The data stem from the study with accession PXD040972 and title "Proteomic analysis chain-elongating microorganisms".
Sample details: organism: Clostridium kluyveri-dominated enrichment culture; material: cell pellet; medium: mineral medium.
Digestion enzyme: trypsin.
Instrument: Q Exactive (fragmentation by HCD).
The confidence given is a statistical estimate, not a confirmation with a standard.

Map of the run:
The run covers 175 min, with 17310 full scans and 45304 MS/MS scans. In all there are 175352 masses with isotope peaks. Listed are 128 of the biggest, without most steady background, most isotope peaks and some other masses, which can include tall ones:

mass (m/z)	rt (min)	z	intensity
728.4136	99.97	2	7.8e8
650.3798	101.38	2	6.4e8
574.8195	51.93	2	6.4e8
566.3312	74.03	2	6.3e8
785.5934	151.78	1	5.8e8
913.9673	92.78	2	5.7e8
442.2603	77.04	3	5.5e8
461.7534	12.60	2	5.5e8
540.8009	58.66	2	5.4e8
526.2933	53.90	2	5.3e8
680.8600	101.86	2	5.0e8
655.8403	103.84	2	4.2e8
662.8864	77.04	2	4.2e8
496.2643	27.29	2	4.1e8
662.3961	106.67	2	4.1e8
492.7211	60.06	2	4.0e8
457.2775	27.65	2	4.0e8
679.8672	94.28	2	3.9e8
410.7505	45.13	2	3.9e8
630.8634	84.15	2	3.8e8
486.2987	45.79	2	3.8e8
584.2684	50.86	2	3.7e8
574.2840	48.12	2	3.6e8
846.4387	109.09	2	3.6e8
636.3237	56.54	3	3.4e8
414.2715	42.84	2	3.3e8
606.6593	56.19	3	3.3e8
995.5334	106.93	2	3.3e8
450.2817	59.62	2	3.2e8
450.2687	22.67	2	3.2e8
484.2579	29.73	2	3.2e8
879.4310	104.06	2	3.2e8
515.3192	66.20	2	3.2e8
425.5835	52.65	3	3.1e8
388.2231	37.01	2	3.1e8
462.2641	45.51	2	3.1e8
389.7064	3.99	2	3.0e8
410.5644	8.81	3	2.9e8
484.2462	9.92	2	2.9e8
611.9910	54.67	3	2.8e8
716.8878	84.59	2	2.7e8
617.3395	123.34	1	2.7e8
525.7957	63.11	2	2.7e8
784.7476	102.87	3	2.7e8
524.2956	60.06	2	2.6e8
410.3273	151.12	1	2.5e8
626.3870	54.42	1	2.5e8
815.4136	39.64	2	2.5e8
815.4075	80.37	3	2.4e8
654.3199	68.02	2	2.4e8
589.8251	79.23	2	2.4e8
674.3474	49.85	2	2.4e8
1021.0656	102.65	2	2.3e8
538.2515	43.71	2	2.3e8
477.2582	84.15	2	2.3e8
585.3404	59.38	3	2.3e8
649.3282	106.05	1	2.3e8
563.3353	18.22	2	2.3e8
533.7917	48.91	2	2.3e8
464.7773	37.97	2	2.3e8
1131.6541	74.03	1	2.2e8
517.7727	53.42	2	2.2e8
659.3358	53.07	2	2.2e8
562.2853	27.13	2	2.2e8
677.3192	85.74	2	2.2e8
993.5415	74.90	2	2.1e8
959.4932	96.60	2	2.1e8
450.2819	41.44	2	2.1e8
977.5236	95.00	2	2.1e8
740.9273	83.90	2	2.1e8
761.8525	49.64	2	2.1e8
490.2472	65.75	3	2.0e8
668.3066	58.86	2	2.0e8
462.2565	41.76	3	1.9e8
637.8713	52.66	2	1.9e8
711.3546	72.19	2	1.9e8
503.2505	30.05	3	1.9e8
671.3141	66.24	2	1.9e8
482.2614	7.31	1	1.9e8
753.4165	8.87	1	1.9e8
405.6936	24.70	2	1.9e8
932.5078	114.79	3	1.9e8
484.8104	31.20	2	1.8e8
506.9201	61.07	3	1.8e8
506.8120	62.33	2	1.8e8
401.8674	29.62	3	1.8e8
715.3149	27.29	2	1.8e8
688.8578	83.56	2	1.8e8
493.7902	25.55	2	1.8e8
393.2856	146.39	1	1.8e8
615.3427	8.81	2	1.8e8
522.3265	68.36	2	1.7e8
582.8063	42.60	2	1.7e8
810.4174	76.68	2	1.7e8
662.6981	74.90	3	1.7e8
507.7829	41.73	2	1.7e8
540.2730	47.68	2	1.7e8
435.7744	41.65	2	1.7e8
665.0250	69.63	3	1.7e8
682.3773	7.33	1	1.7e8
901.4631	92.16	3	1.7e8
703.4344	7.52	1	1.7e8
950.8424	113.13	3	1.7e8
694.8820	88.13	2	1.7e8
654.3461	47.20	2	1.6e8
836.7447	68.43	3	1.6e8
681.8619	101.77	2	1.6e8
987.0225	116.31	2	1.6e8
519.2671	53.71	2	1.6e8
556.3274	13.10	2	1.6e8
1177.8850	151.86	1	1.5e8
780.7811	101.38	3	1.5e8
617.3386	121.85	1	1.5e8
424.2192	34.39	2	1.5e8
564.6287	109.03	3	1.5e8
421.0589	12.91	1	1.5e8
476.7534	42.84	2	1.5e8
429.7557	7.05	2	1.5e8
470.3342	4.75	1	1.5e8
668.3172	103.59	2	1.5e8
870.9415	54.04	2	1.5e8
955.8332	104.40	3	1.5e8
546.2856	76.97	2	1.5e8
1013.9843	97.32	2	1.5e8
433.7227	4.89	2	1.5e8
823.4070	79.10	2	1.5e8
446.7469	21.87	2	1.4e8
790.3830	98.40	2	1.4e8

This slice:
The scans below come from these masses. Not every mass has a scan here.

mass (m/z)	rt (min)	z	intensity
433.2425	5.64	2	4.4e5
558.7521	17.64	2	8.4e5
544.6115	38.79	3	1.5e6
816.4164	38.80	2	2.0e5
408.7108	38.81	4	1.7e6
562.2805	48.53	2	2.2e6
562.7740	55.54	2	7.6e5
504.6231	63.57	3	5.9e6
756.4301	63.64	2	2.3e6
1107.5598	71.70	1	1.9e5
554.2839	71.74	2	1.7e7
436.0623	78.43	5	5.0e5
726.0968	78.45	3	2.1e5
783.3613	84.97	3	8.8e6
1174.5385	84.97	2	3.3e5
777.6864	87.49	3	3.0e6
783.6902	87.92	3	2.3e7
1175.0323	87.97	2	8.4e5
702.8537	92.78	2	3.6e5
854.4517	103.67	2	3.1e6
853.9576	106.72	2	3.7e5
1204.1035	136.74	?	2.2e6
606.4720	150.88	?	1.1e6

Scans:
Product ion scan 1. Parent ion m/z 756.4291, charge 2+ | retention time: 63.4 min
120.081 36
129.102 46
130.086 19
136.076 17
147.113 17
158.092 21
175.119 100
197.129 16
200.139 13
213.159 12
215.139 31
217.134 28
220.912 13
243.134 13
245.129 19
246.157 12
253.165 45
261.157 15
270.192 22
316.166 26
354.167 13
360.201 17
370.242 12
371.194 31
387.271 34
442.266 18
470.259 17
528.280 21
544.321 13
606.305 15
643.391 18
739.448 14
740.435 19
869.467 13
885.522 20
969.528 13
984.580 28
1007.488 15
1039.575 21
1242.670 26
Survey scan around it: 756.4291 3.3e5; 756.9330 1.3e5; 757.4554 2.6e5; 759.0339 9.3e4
Shortlist:
#1 LREEVEIVAINAR (99%)
What each peak is: {"y1-NH3+": 158.09, "y1+": 175.12, "IV internal": 213.16, "EI-CO internal": 215.14, "EI internal": 243.13, "y2+": 246.16, "b2-NH3+": 253.17, "b2+": 270.19, "y3+": 360.20, "b4+": 528.28, "y5+": 544.32, "y6+": 643.39, "y7-NH3+": 739.45, "b7+": 869.47, "y8+": 885.52, "y9+": 984.58, "b9+": 1039.58, "y11+": 1242.67}

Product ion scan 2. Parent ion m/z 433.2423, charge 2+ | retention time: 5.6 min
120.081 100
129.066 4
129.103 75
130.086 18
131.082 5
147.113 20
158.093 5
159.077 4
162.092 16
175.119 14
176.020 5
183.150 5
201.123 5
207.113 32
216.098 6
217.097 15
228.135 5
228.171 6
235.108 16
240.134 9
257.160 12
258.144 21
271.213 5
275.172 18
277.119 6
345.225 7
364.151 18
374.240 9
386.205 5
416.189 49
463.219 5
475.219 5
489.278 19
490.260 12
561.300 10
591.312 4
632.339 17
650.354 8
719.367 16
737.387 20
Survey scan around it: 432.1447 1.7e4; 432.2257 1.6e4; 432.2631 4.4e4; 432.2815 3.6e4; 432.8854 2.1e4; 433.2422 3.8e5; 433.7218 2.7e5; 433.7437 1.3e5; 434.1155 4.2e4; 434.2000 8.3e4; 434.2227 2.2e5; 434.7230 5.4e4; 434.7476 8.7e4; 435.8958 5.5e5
Shortlist:
#1 KSFEVQK (99%)
What each peak is: {"F immonium": 120.08, "y1-H2O+": 129.10, "y1-NH3+": 130.09, "y1+": 147.11, "SF-CO internal": 207.11, "SF-H2O internal": 217.10, "VQ internal": 228.14, "SF internal": 235.11, "y2-H2O+": 257.16, "y2-NH3+": 258.14, "y2+": 275.17, "FE internal": 277.12, "SFE internal": 364.15, "y3+": 374.24, "SFEV internal": 463.22, "b4-NH3+": 475.22, "b5+": 591.31, "y5-H2O+": 632.34, "y5+": 650.35, "b6+": 719.37, "y6+": 737.39}

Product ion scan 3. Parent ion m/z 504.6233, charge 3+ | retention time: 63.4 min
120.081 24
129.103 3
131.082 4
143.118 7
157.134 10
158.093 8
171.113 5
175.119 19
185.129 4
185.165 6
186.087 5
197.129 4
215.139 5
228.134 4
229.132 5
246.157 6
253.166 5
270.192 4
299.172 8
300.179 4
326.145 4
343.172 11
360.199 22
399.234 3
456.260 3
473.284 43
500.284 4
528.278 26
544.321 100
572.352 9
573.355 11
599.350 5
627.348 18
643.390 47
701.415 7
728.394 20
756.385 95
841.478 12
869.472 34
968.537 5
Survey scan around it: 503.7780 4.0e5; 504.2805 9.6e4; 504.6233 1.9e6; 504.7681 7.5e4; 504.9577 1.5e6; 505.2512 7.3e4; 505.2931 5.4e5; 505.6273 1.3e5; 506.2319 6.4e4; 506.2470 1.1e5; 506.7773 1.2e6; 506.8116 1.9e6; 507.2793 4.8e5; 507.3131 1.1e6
The same neutral mass as scan 1, in a different charge state and at about the same time. Shared peaks include scan 1's b2+, b4+, b7+, y1+, y2+, y3+, y5+ and y6+.
Shortlist:
#1 LREEVEIVAINAR (99%)
What each peak is: {"VA-CO internal": 143.12, "AI-CO internal": 157.13, "y1-NH3+": 158.09, "VA internal": 171.11, "y1+": 175.12, "AI internal": 185.13, "NA internal": 186.09, "IN internal": 228.13, "y2-NH3+": 229.13, "y2+": 246.16, "b2-NH3+": 253.17, "b2+": 270.19, "AIN internal": 299.17, "y3-NH3+": 343.17, "y3+": 360.20, "b3+": 399.23, "y4-NH3+": 456.26, "y4+": 473.28, "a4+": 500.28, "b4+": 528.28, "y5+": 544.32, "a5+": 599.35, "b5+": 627.35, "y6+": 643.39, "a6+": 728.39, "b6+": 756.39, "a7+": 841.48, "b7+": 869.47, "b8+": 968.54}

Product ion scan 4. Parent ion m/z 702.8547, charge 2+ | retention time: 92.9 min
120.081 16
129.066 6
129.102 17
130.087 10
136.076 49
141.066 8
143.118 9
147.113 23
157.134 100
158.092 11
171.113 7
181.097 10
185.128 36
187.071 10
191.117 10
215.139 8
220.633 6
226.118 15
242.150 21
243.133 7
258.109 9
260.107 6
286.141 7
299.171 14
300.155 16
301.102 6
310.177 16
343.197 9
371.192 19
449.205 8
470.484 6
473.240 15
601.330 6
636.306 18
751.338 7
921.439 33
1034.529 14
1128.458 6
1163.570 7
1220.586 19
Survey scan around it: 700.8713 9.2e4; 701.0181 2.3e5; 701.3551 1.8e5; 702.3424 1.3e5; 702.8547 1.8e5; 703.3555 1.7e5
Shortlist:
#1 AIGEIGLDYYYK (99%)
What each peak is: {"y1-H2O+": 129.10, "y1-NH3+": 130.09, "Y immonium": 136.08, "IG-CO internal": 143.12, "y1+": 147.11, "a2+": 157.13, "IG internal": 171.11, "b2+": 185.13, "GE internal": 187.07, "EI-CO internal": 215.14, "b3+": 242.15, "EI internal": 243.13, "GLD internal": 286.14, "IGE internal": 300.16, "y2+": 310.18, "a4+": 343.20, "b4+": 371.19, "GLDY internal": 449.21, "y3+": 473.24, "y4+": 636.31, "y5+": 751.34, "y7+": 921.44, "y8+": 1034.53, "y9+": 1163.57, "y10+": 1220.59}

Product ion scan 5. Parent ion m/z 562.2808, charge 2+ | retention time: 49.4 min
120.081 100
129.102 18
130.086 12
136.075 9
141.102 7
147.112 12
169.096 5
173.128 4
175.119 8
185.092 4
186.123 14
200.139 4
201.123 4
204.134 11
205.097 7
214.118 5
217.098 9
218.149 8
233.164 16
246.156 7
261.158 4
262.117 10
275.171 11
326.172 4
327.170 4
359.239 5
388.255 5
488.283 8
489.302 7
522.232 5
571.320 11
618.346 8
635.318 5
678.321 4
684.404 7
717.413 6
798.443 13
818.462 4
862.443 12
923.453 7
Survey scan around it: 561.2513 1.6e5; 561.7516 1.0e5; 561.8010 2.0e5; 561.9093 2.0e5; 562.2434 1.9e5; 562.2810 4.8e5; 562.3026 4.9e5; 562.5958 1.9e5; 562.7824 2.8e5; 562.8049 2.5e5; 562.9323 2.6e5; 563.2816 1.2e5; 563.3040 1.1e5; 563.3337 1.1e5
Shortlist:
#1 FNNLM[Oxidation]EIAR (99%)
What each peak is: {"F immonium": 120.08, "y1+": 175.12, "y2+": 246.16, "b2+": 262.12, "y3+": 359.24, "y4+": 488.28, "y5-CH4SO+": 571.32, "y5+": 635.32, "y6-CH4SO+": 684.40, "y7-CH4SO+": 798.44, "y7+": 862.44}

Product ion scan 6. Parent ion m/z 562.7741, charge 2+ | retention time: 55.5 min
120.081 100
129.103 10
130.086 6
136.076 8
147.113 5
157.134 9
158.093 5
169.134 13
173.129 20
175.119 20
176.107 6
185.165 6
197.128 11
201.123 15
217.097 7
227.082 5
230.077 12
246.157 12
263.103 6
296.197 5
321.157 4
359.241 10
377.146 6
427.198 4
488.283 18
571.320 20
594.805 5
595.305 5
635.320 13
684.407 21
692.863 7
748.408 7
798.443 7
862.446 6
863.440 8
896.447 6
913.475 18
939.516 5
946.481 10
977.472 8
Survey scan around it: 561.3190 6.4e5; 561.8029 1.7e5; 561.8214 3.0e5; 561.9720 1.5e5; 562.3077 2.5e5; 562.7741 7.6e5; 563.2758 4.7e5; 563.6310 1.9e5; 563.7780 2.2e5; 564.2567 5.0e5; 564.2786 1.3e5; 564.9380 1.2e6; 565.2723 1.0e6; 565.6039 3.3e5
Relative to scan 5, this peptide measures about 0.99 Da heavier. Recurring here: scan 5's y1+, y2+, y3+, y4+, y5+ and y7+. Shifted by that mass: scan 5's b2+ to 263.10.
Shortlist:
#1 FN[Deamidated]NLM[Oxidation]EIAR (98%)
What each peak is: {"F immonium": 120.08, "y1-NH3+": 158.09, "y1+": 175.12, "N[Deamidated]N internal": 230.08, "y2+": 246.16, "b2+": 263.10, "y3+": 359.24, "b3+": 377.15, "y4+": 488.28, "y5-CH4SO+": 571.32, "y5+": 635.32, "y6-CH4SO+": 684.41, "y6+": 748.41, "y7-CH4SO+": 798.44, "y7+": 862.45, "y8-CH4SO+": 913.48, "y8+": 977.47}

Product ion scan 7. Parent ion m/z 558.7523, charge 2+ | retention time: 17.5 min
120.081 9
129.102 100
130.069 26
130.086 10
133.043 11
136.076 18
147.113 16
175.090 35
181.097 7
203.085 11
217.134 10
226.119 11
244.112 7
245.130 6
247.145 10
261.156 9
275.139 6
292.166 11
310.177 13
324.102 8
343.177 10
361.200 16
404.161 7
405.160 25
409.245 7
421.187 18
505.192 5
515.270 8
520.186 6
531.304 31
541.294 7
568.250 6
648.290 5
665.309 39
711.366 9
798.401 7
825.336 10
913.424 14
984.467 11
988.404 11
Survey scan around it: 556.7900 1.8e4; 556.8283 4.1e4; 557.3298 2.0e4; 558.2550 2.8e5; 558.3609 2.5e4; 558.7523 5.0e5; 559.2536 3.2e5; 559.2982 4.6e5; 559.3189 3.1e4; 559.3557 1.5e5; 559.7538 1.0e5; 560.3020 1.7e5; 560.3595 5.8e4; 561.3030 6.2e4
Shortlist:
#1 KYC[Carbamidomethyl]PFC[Carbamidomethyl]NK (99%)
What each peak is: {"F immonium": 120.08, "y1-H2O+": 129.10, "y1-NH3+": 130.09, "C(cam) immonium": 133.04, "Y immonium": 136.08, "y1+": 147.11, "y2+": 261.16, "b2-NH3+": 275.14, "b2+": 292.17, "y3-NH3+": 404.16, "C[Carbamidomethyl]PF internal": 405.16, "y3+": 421.19, "y4+": 568.25, "y5+": 665.31, "y6+": 825.34, "y7+": 988.40}

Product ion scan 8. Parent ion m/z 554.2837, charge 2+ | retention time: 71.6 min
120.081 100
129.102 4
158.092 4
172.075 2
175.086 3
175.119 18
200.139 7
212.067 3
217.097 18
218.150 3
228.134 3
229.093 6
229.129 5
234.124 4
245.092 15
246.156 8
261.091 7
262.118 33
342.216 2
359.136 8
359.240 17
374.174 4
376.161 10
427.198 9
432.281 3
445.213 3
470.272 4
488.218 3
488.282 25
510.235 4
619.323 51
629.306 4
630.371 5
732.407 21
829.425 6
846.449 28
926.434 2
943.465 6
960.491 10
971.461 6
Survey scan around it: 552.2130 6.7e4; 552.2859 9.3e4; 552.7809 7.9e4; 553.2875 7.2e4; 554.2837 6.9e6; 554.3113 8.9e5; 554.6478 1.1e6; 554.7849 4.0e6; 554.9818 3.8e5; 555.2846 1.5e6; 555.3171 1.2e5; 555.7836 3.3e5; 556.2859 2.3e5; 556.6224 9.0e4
Relative to scan 5, the neutral mass is about 15.99 Da lighter. The peaks in common include scan 5's b2+, y1+, y2+, y3+ and y4+. Moved by the same mass: scan 5's y5+ to 619.32, y7+ to 846.45.
Shortlist:
#1 FNNLMEIAR (99%)
What each peak is: {"F immonium": 120.08, "y1-NH3+": 158.09, "y1+": 175.12, "NL-CO internal": 200.14, "NL internal": 228.13, "NN internal": 229.09, "y2-NH3+": 229.13, "a2+": 234.12, "b2-NH3+": 245.09, "y2+": 246.16, "ME internal": 261.09, "b2+": 262.12, "y3-NH3+": 342.22, "b3-NH3+": 359.14, "y3+": 359.24, "LME internal": 374.17, "b3+": 376.16, "MEIA internal": 445.21, "y4-H2O+": 470.27, "NLME internal": 488.22, "y4+": 488.28, "y5+": 619.32, "y6+": 732.41, "y7-NH3+": 829.43, "y7+": 846.45, "y8-NH3+": 943.47, "y8+": 960.49}

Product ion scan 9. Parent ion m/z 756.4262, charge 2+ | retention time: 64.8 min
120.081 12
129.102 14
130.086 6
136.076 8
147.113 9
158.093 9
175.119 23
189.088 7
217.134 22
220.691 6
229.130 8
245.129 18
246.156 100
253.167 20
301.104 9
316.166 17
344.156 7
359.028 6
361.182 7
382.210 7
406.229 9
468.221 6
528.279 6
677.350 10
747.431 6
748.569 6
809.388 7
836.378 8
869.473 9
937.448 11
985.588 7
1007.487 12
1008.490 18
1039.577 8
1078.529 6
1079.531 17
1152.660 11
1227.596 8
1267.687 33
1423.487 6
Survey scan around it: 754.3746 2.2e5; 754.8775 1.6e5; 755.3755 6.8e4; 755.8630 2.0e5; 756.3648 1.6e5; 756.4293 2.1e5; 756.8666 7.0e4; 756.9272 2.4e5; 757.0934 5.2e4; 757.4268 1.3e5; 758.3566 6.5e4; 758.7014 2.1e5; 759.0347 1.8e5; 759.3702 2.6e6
The same precursor as scan 1. Shared peaks include scan 1's b4+, b7+, b9+, y1+ and y2+.
Shortlist:
#1 LREEVEIVAINAR (90%)
What each peak is: {"y1-NH3+": 158.09, "y1+": 175.12, "y2-NH3+": 229.13, "y2+": 246.16, "b2-NH3+": 253.17, "b3-NH3+": 382.21, "b4+": 528.28, "prec-H2O++": 747.43, "b7+": 869.47, "b9+": 1039.58, "b10+": 1152.66}

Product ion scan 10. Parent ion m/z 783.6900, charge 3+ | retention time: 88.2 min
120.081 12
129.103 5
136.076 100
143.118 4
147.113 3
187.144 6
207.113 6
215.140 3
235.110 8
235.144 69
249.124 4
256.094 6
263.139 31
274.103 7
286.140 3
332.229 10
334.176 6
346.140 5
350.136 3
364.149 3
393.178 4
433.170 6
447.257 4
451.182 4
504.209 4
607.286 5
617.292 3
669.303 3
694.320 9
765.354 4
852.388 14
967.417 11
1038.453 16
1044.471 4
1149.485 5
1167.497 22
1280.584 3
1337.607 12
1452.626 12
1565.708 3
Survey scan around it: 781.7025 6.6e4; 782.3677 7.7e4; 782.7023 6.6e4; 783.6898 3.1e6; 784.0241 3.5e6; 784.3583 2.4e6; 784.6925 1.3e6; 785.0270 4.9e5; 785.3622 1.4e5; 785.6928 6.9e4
Shortlist:
#1 VYASDFTLN[Deamidated]GIEADSASC[Carbamidomethyl]DGKK (99%)
What each peak is: {"F immonium": 120.08, "y1-H2O+": 129.10, "Y immonium": 136.08, "y1+": 147.11, "TL-CO internal": 187.14, "YA-CO internal": 207.11, "TL internal": 215.14, "YA internal": 235.11, "a2+": 235.14, "FT internal": 249.12, "ASD-H2O internal": 256.09, "b2+": 263.14, "ASD internal": 274.10, "LN[Deamidated]G internal": 286.14, "y3+": 332.23, "b3+": 334.18, "DFT-H2O internal": 346.14, "SDF internal": 350.14, "DFT internal": 364.15, "y4+": 447.26, "SDFT internal": 451.18, "y5+": 607.29, "y13++": 669.30, "y6+": 694.32, "y7+": 765.35, "y8+": 852.39, "y9+": 967.42, "y10+": 1038.45, "y11-H2O+": 1149.49, "y11+": 1167.50, "y12+": 1280.58, "y13+": 1337.61, "y14+": 1452.63, "y15+": 1565.71}

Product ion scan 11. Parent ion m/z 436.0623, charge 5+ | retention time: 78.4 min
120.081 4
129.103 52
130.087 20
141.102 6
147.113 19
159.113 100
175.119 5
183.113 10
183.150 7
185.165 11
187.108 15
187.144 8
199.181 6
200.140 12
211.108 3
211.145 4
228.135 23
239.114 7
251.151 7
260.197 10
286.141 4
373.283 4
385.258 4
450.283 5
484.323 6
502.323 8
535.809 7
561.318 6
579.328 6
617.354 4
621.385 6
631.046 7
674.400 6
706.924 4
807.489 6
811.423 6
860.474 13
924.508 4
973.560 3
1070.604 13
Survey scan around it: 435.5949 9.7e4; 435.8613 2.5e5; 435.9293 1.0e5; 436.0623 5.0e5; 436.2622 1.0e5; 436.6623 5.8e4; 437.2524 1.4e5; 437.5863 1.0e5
Shortlist:
#1 VSVLNIHTIKPIDKDEIIK picked at isotope +1 (98%)
What each peak is: {"y1-H2O+": 129.10, "y1-NH3+": 130.09, "y1+": 147.11, "a2+": 159.11, "PI-CO internal": 183.15, "b2+": 187.11, "y3++": 187.14, "LN-CO internal": 200.14, "PI internal": 211.15, "LN internal": 228.14, "HT internal": 239.11, "IH internal": 251.15, "y2+": 260.20, "y3+": 373.28, "y4+": 502.32, "y9++": 535.81, "y5+": 617.35, "y12++": 706.92, "y7+": 860.47, "y8+": 973.56, "y9+": 1070.60}

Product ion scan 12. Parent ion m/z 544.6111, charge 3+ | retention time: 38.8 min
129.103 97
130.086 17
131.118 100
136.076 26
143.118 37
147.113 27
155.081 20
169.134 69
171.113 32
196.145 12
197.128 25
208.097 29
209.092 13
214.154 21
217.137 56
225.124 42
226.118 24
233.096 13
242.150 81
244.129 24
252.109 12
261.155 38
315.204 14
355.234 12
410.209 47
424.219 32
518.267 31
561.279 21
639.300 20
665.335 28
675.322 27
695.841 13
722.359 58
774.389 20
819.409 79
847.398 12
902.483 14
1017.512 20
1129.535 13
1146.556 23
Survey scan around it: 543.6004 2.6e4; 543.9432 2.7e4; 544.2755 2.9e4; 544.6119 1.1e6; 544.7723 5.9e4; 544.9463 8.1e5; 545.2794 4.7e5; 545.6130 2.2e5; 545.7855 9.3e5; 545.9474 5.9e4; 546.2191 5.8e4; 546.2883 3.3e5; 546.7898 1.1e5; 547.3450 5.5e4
Shortlist:
#1 LQLMEDKVNHYNK (99%)
What each peak is: {"y1-H2O+": 129.10, "y1-NH3+": 130.09, "Y immonium": 136.08, "y1+": 147.11, "a2+": 214.15, "b2-NH3+": 225.12, "b2+": 242.15, "y2-NH3+": 244.13, "y2+": 261.16, "b3+": 355.23, "y3+": 424.22, "y4+": 561.28, "y10++": 639.30, "y5+": 675.32, "y11++": 695.84, "y6+": 774.39, "y7+": 902.48, "y8+": 1017.51, "y9-NH3+": 1129.54, "y9+": 1146.56}

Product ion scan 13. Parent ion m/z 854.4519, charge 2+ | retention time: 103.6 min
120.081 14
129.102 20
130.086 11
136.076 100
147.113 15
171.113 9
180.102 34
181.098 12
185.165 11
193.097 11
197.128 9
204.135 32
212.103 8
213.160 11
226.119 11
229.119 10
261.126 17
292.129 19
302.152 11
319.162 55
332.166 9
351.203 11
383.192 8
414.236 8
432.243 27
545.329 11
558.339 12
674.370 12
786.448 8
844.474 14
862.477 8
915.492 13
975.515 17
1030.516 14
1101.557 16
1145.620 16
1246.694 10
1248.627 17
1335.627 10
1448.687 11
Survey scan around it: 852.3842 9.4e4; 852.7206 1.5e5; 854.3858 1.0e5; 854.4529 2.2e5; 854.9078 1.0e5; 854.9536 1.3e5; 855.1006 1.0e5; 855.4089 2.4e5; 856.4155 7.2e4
Shortlist:
#1 LGYQTGLMAVEIIN[Deamidated]GK (99%)
What each peak is: {"y1-H2O+": 129.10, "y1-NH3+": 130.09, "Y immonium": 136.08, "y1+": 147.11, "b2+": 171.11, "y2+": 204.14, "VE internal": 229.12, "YQ internal": 292.13, "GLM internal": 302.15, "y3+": 319.16, "y4-H2O+": 414.24, "y4+": 432.24, "y5+": 545.33, "y6+": 674.37, "y8+": 844.47, "y9+": 975.52, "y11+": 1145.62}

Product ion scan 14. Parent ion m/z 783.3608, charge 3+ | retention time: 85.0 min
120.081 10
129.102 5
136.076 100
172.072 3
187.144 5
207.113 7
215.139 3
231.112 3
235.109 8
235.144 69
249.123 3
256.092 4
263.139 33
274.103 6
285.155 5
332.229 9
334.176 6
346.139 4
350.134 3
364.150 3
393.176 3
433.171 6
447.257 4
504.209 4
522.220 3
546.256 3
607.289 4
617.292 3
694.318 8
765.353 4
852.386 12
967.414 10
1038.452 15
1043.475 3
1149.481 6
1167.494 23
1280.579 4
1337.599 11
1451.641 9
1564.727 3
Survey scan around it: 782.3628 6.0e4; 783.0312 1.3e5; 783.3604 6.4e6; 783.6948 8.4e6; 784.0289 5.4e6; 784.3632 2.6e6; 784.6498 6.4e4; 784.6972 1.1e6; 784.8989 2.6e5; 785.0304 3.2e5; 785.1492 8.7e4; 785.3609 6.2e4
Against scan 10, this peptide measures about 0.99 Da lighter. The peaks in common include that scan's y6+, y7+, y8+, y9+, y10+, y11+, y12+ and y13+. Moved by the same mass: that scan's y14+ to 1451.64, y15+ to 1564.73.
Shortlist:
#1 VYASDFTLNGIEADSASC[Carbamidomethyl]DGKK (99%)
What each peak is: {"F immonium": 120.08, "y1-H2O+": 129.10, "Y immonium": 136.08, "NG internal": 172.07, "TL-CO internal": 187.14, "YA-CO internal": 207.11, "TL internal": 215.14, "FT-H2O internal": 231.11, "YA internal": 235.11, "a2+": 235.14, "FT internal": 249.12, "ASD-H2O internal": 256.09, "b2+": 263.14, "ASD internal": 274.10, "LNG internal": 285.16, "y3+": 332.23, "b3+": 334.18, "DFT-H2O internal": 346.14, "SDF internal": 350.13, "DFT internal": 364.15, "y4+": 447.26, "y5+": 607.29, "y6+": 694.32, "y7+": 765.35, "y8+": 852.39, "y9+": 967.41, "y10+": 1038.45, "y20++": 1043.48, "y11-H2O+": 1149.48, "y11+": 1167.49, "y12+": 1280.58, "y13+": 1337.60, "y14+": 1451.64, "y15+": 1564.73}

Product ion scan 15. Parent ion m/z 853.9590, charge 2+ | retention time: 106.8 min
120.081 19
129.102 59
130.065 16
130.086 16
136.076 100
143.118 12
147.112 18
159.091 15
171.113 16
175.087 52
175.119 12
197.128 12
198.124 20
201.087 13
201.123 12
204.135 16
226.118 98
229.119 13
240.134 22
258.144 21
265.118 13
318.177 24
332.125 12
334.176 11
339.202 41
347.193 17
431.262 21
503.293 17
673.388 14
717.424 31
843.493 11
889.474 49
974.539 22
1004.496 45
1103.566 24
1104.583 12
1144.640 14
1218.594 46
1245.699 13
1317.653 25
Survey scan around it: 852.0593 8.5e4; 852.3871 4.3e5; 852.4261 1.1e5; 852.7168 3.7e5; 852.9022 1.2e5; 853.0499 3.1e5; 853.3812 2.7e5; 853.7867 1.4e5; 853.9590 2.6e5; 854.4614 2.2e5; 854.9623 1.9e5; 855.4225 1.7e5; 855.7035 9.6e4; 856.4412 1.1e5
Relative to scan 13, this peptide measures about 0.99 Da lighter. Recurring here: that scan's b2+, y1+ and y2+. Shifted by that mass: that scan's y3+ to 318.18, y4+ to 431.26, y6+ to 673.39, y8+ to 843.49, y9+ to 974.54.
Shortlist:
#1 LGYQTGLMAVEIINGK (99%)
What each peak is: {"y1-H2O+": 129.10, "y1-NH3+": 130.09, "Y immonium": 136.08, "a2+": 143.12, "y1+": 147.11, "b2+": 171.11, "y2+": 204.14, "y3+": 318.18, "b3+": 334.18, "y4+": 431.26, "y6+": 673.39, "y8+": 843.49, "y9+": 974.54, "y11+": 1144.64}

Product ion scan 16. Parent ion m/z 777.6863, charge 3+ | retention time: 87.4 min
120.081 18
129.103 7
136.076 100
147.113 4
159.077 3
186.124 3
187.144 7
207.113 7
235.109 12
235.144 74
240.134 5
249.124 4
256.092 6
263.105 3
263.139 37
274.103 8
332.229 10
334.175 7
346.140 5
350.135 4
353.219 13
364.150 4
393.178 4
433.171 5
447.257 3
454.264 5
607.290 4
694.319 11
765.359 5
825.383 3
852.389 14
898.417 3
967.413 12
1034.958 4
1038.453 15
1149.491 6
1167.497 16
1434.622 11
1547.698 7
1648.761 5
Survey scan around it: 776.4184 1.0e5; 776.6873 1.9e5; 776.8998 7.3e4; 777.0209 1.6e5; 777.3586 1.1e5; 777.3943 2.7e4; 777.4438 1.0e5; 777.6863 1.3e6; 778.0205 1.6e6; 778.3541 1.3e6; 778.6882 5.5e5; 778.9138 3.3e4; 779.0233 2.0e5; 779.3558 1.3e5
Against scan 14, the neutral mass is about 17.02 Da lighter. Recurring here: that scan's y4+, y5+, y6+, y7+, y8+, y9+, y10+ and y11+. Moved by the same mass, divided by the ion's charge: that scan's y14+ to 1434.62, y15+ to 1547.70, y20++ to 1034.96.
Shortlist:
#1 VYASDFTLN[Ammonia-loss]GIEADSASC[Carbamidomethyl]DGKK (70%)
What each peak is: {"F immonium": 120.08, "y1-H2O+": 129.10, "Y immonium": 136.08, "y1+": 147.11, "AS internal": 159.08, "GK internal": 186.12, "YA-CO internal": 207.11, "YA internal": 235.11, "a2+": 235.14, "FT internal": 249.12, "ASD-H2O internal": 256.09, "DF internal": 263.11, "b2+": 263.14, "ASD internal": 274.10, "y3+": 332.23, "b3+": 334.18, "DFT-H2O internal": 346.14, "SDF internal": 350.14, "DFT internal": 364.15, "y4+": 447.26, "y5+": 607.29, "y6+": 694.32, "y7+": 765.36, "y8+": 852.39, "y17++": 898.42, "y9+": 967.41, "y20++": 1034.96, "y10+": 1038.45, "y11-H2O+": 1149.49, "y11+": 1167.50, "y14+": 1434.62, "y15+": 1547.70, "y16+": 1648.76}

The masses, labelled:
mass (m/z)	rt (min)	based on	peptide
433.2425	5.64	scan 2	KSFEVQK
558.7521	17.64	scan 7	KYC[Carbamidomethyl]PFC[Carbamidomethyl]NK
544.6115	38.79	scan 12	LQLMEDKVNHYNK
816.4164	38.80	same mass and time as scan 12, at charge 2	LQLMEDKVNHYNK
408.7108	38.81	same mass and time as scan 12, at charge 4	LQLMEDKVNHYNK
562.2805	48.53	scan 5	FNNLM[Oxidation]EIAR
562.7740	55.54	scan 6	FN[Deamidated]NLM[Oxidation]EIAR
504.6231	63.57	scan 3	LREEVEIVAINAR
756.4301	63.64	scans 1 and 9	LREEVEIVAINAR
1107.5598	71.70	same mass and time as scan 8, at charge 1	FNNLMEIAR
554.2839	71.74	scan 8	FNNLMEIAR
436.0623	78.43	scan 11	VSVLNIHTIKPIDKDEIIK picked at isotope +1
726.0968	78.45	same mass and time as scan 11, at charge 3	VSVLNIHTIKPIDKDEIIK picked at isotope +1
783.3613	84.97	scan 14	VYASDFTLNGIEADSASC[Carbamidomethyl]DGKK
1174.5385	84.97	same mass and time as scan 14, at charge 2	VYASDFTLNGIEADSASC[Carbamidomethyl]DGKK
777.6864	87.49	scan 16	VYASDFTLN[Ammonia-loss]GIEADSASC[Carbamidomethyl]DGKK (uncertain)
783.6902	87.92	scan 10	VYASDFTLN[Deamidated]GIEADSASC[Carbamidomethyl]DGKK
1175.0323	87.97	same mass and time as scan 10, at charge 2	VYASDFTLN[Deamidated]GIEADSASC[Carbamidomethyl]DGKK
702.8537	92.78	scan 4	AIGEIGLDYYYK
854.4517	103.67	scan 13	LGYQTGLMAVEIIN[Deamidated]GK
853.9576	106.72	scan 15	LGYQTGLMAVEIINGK
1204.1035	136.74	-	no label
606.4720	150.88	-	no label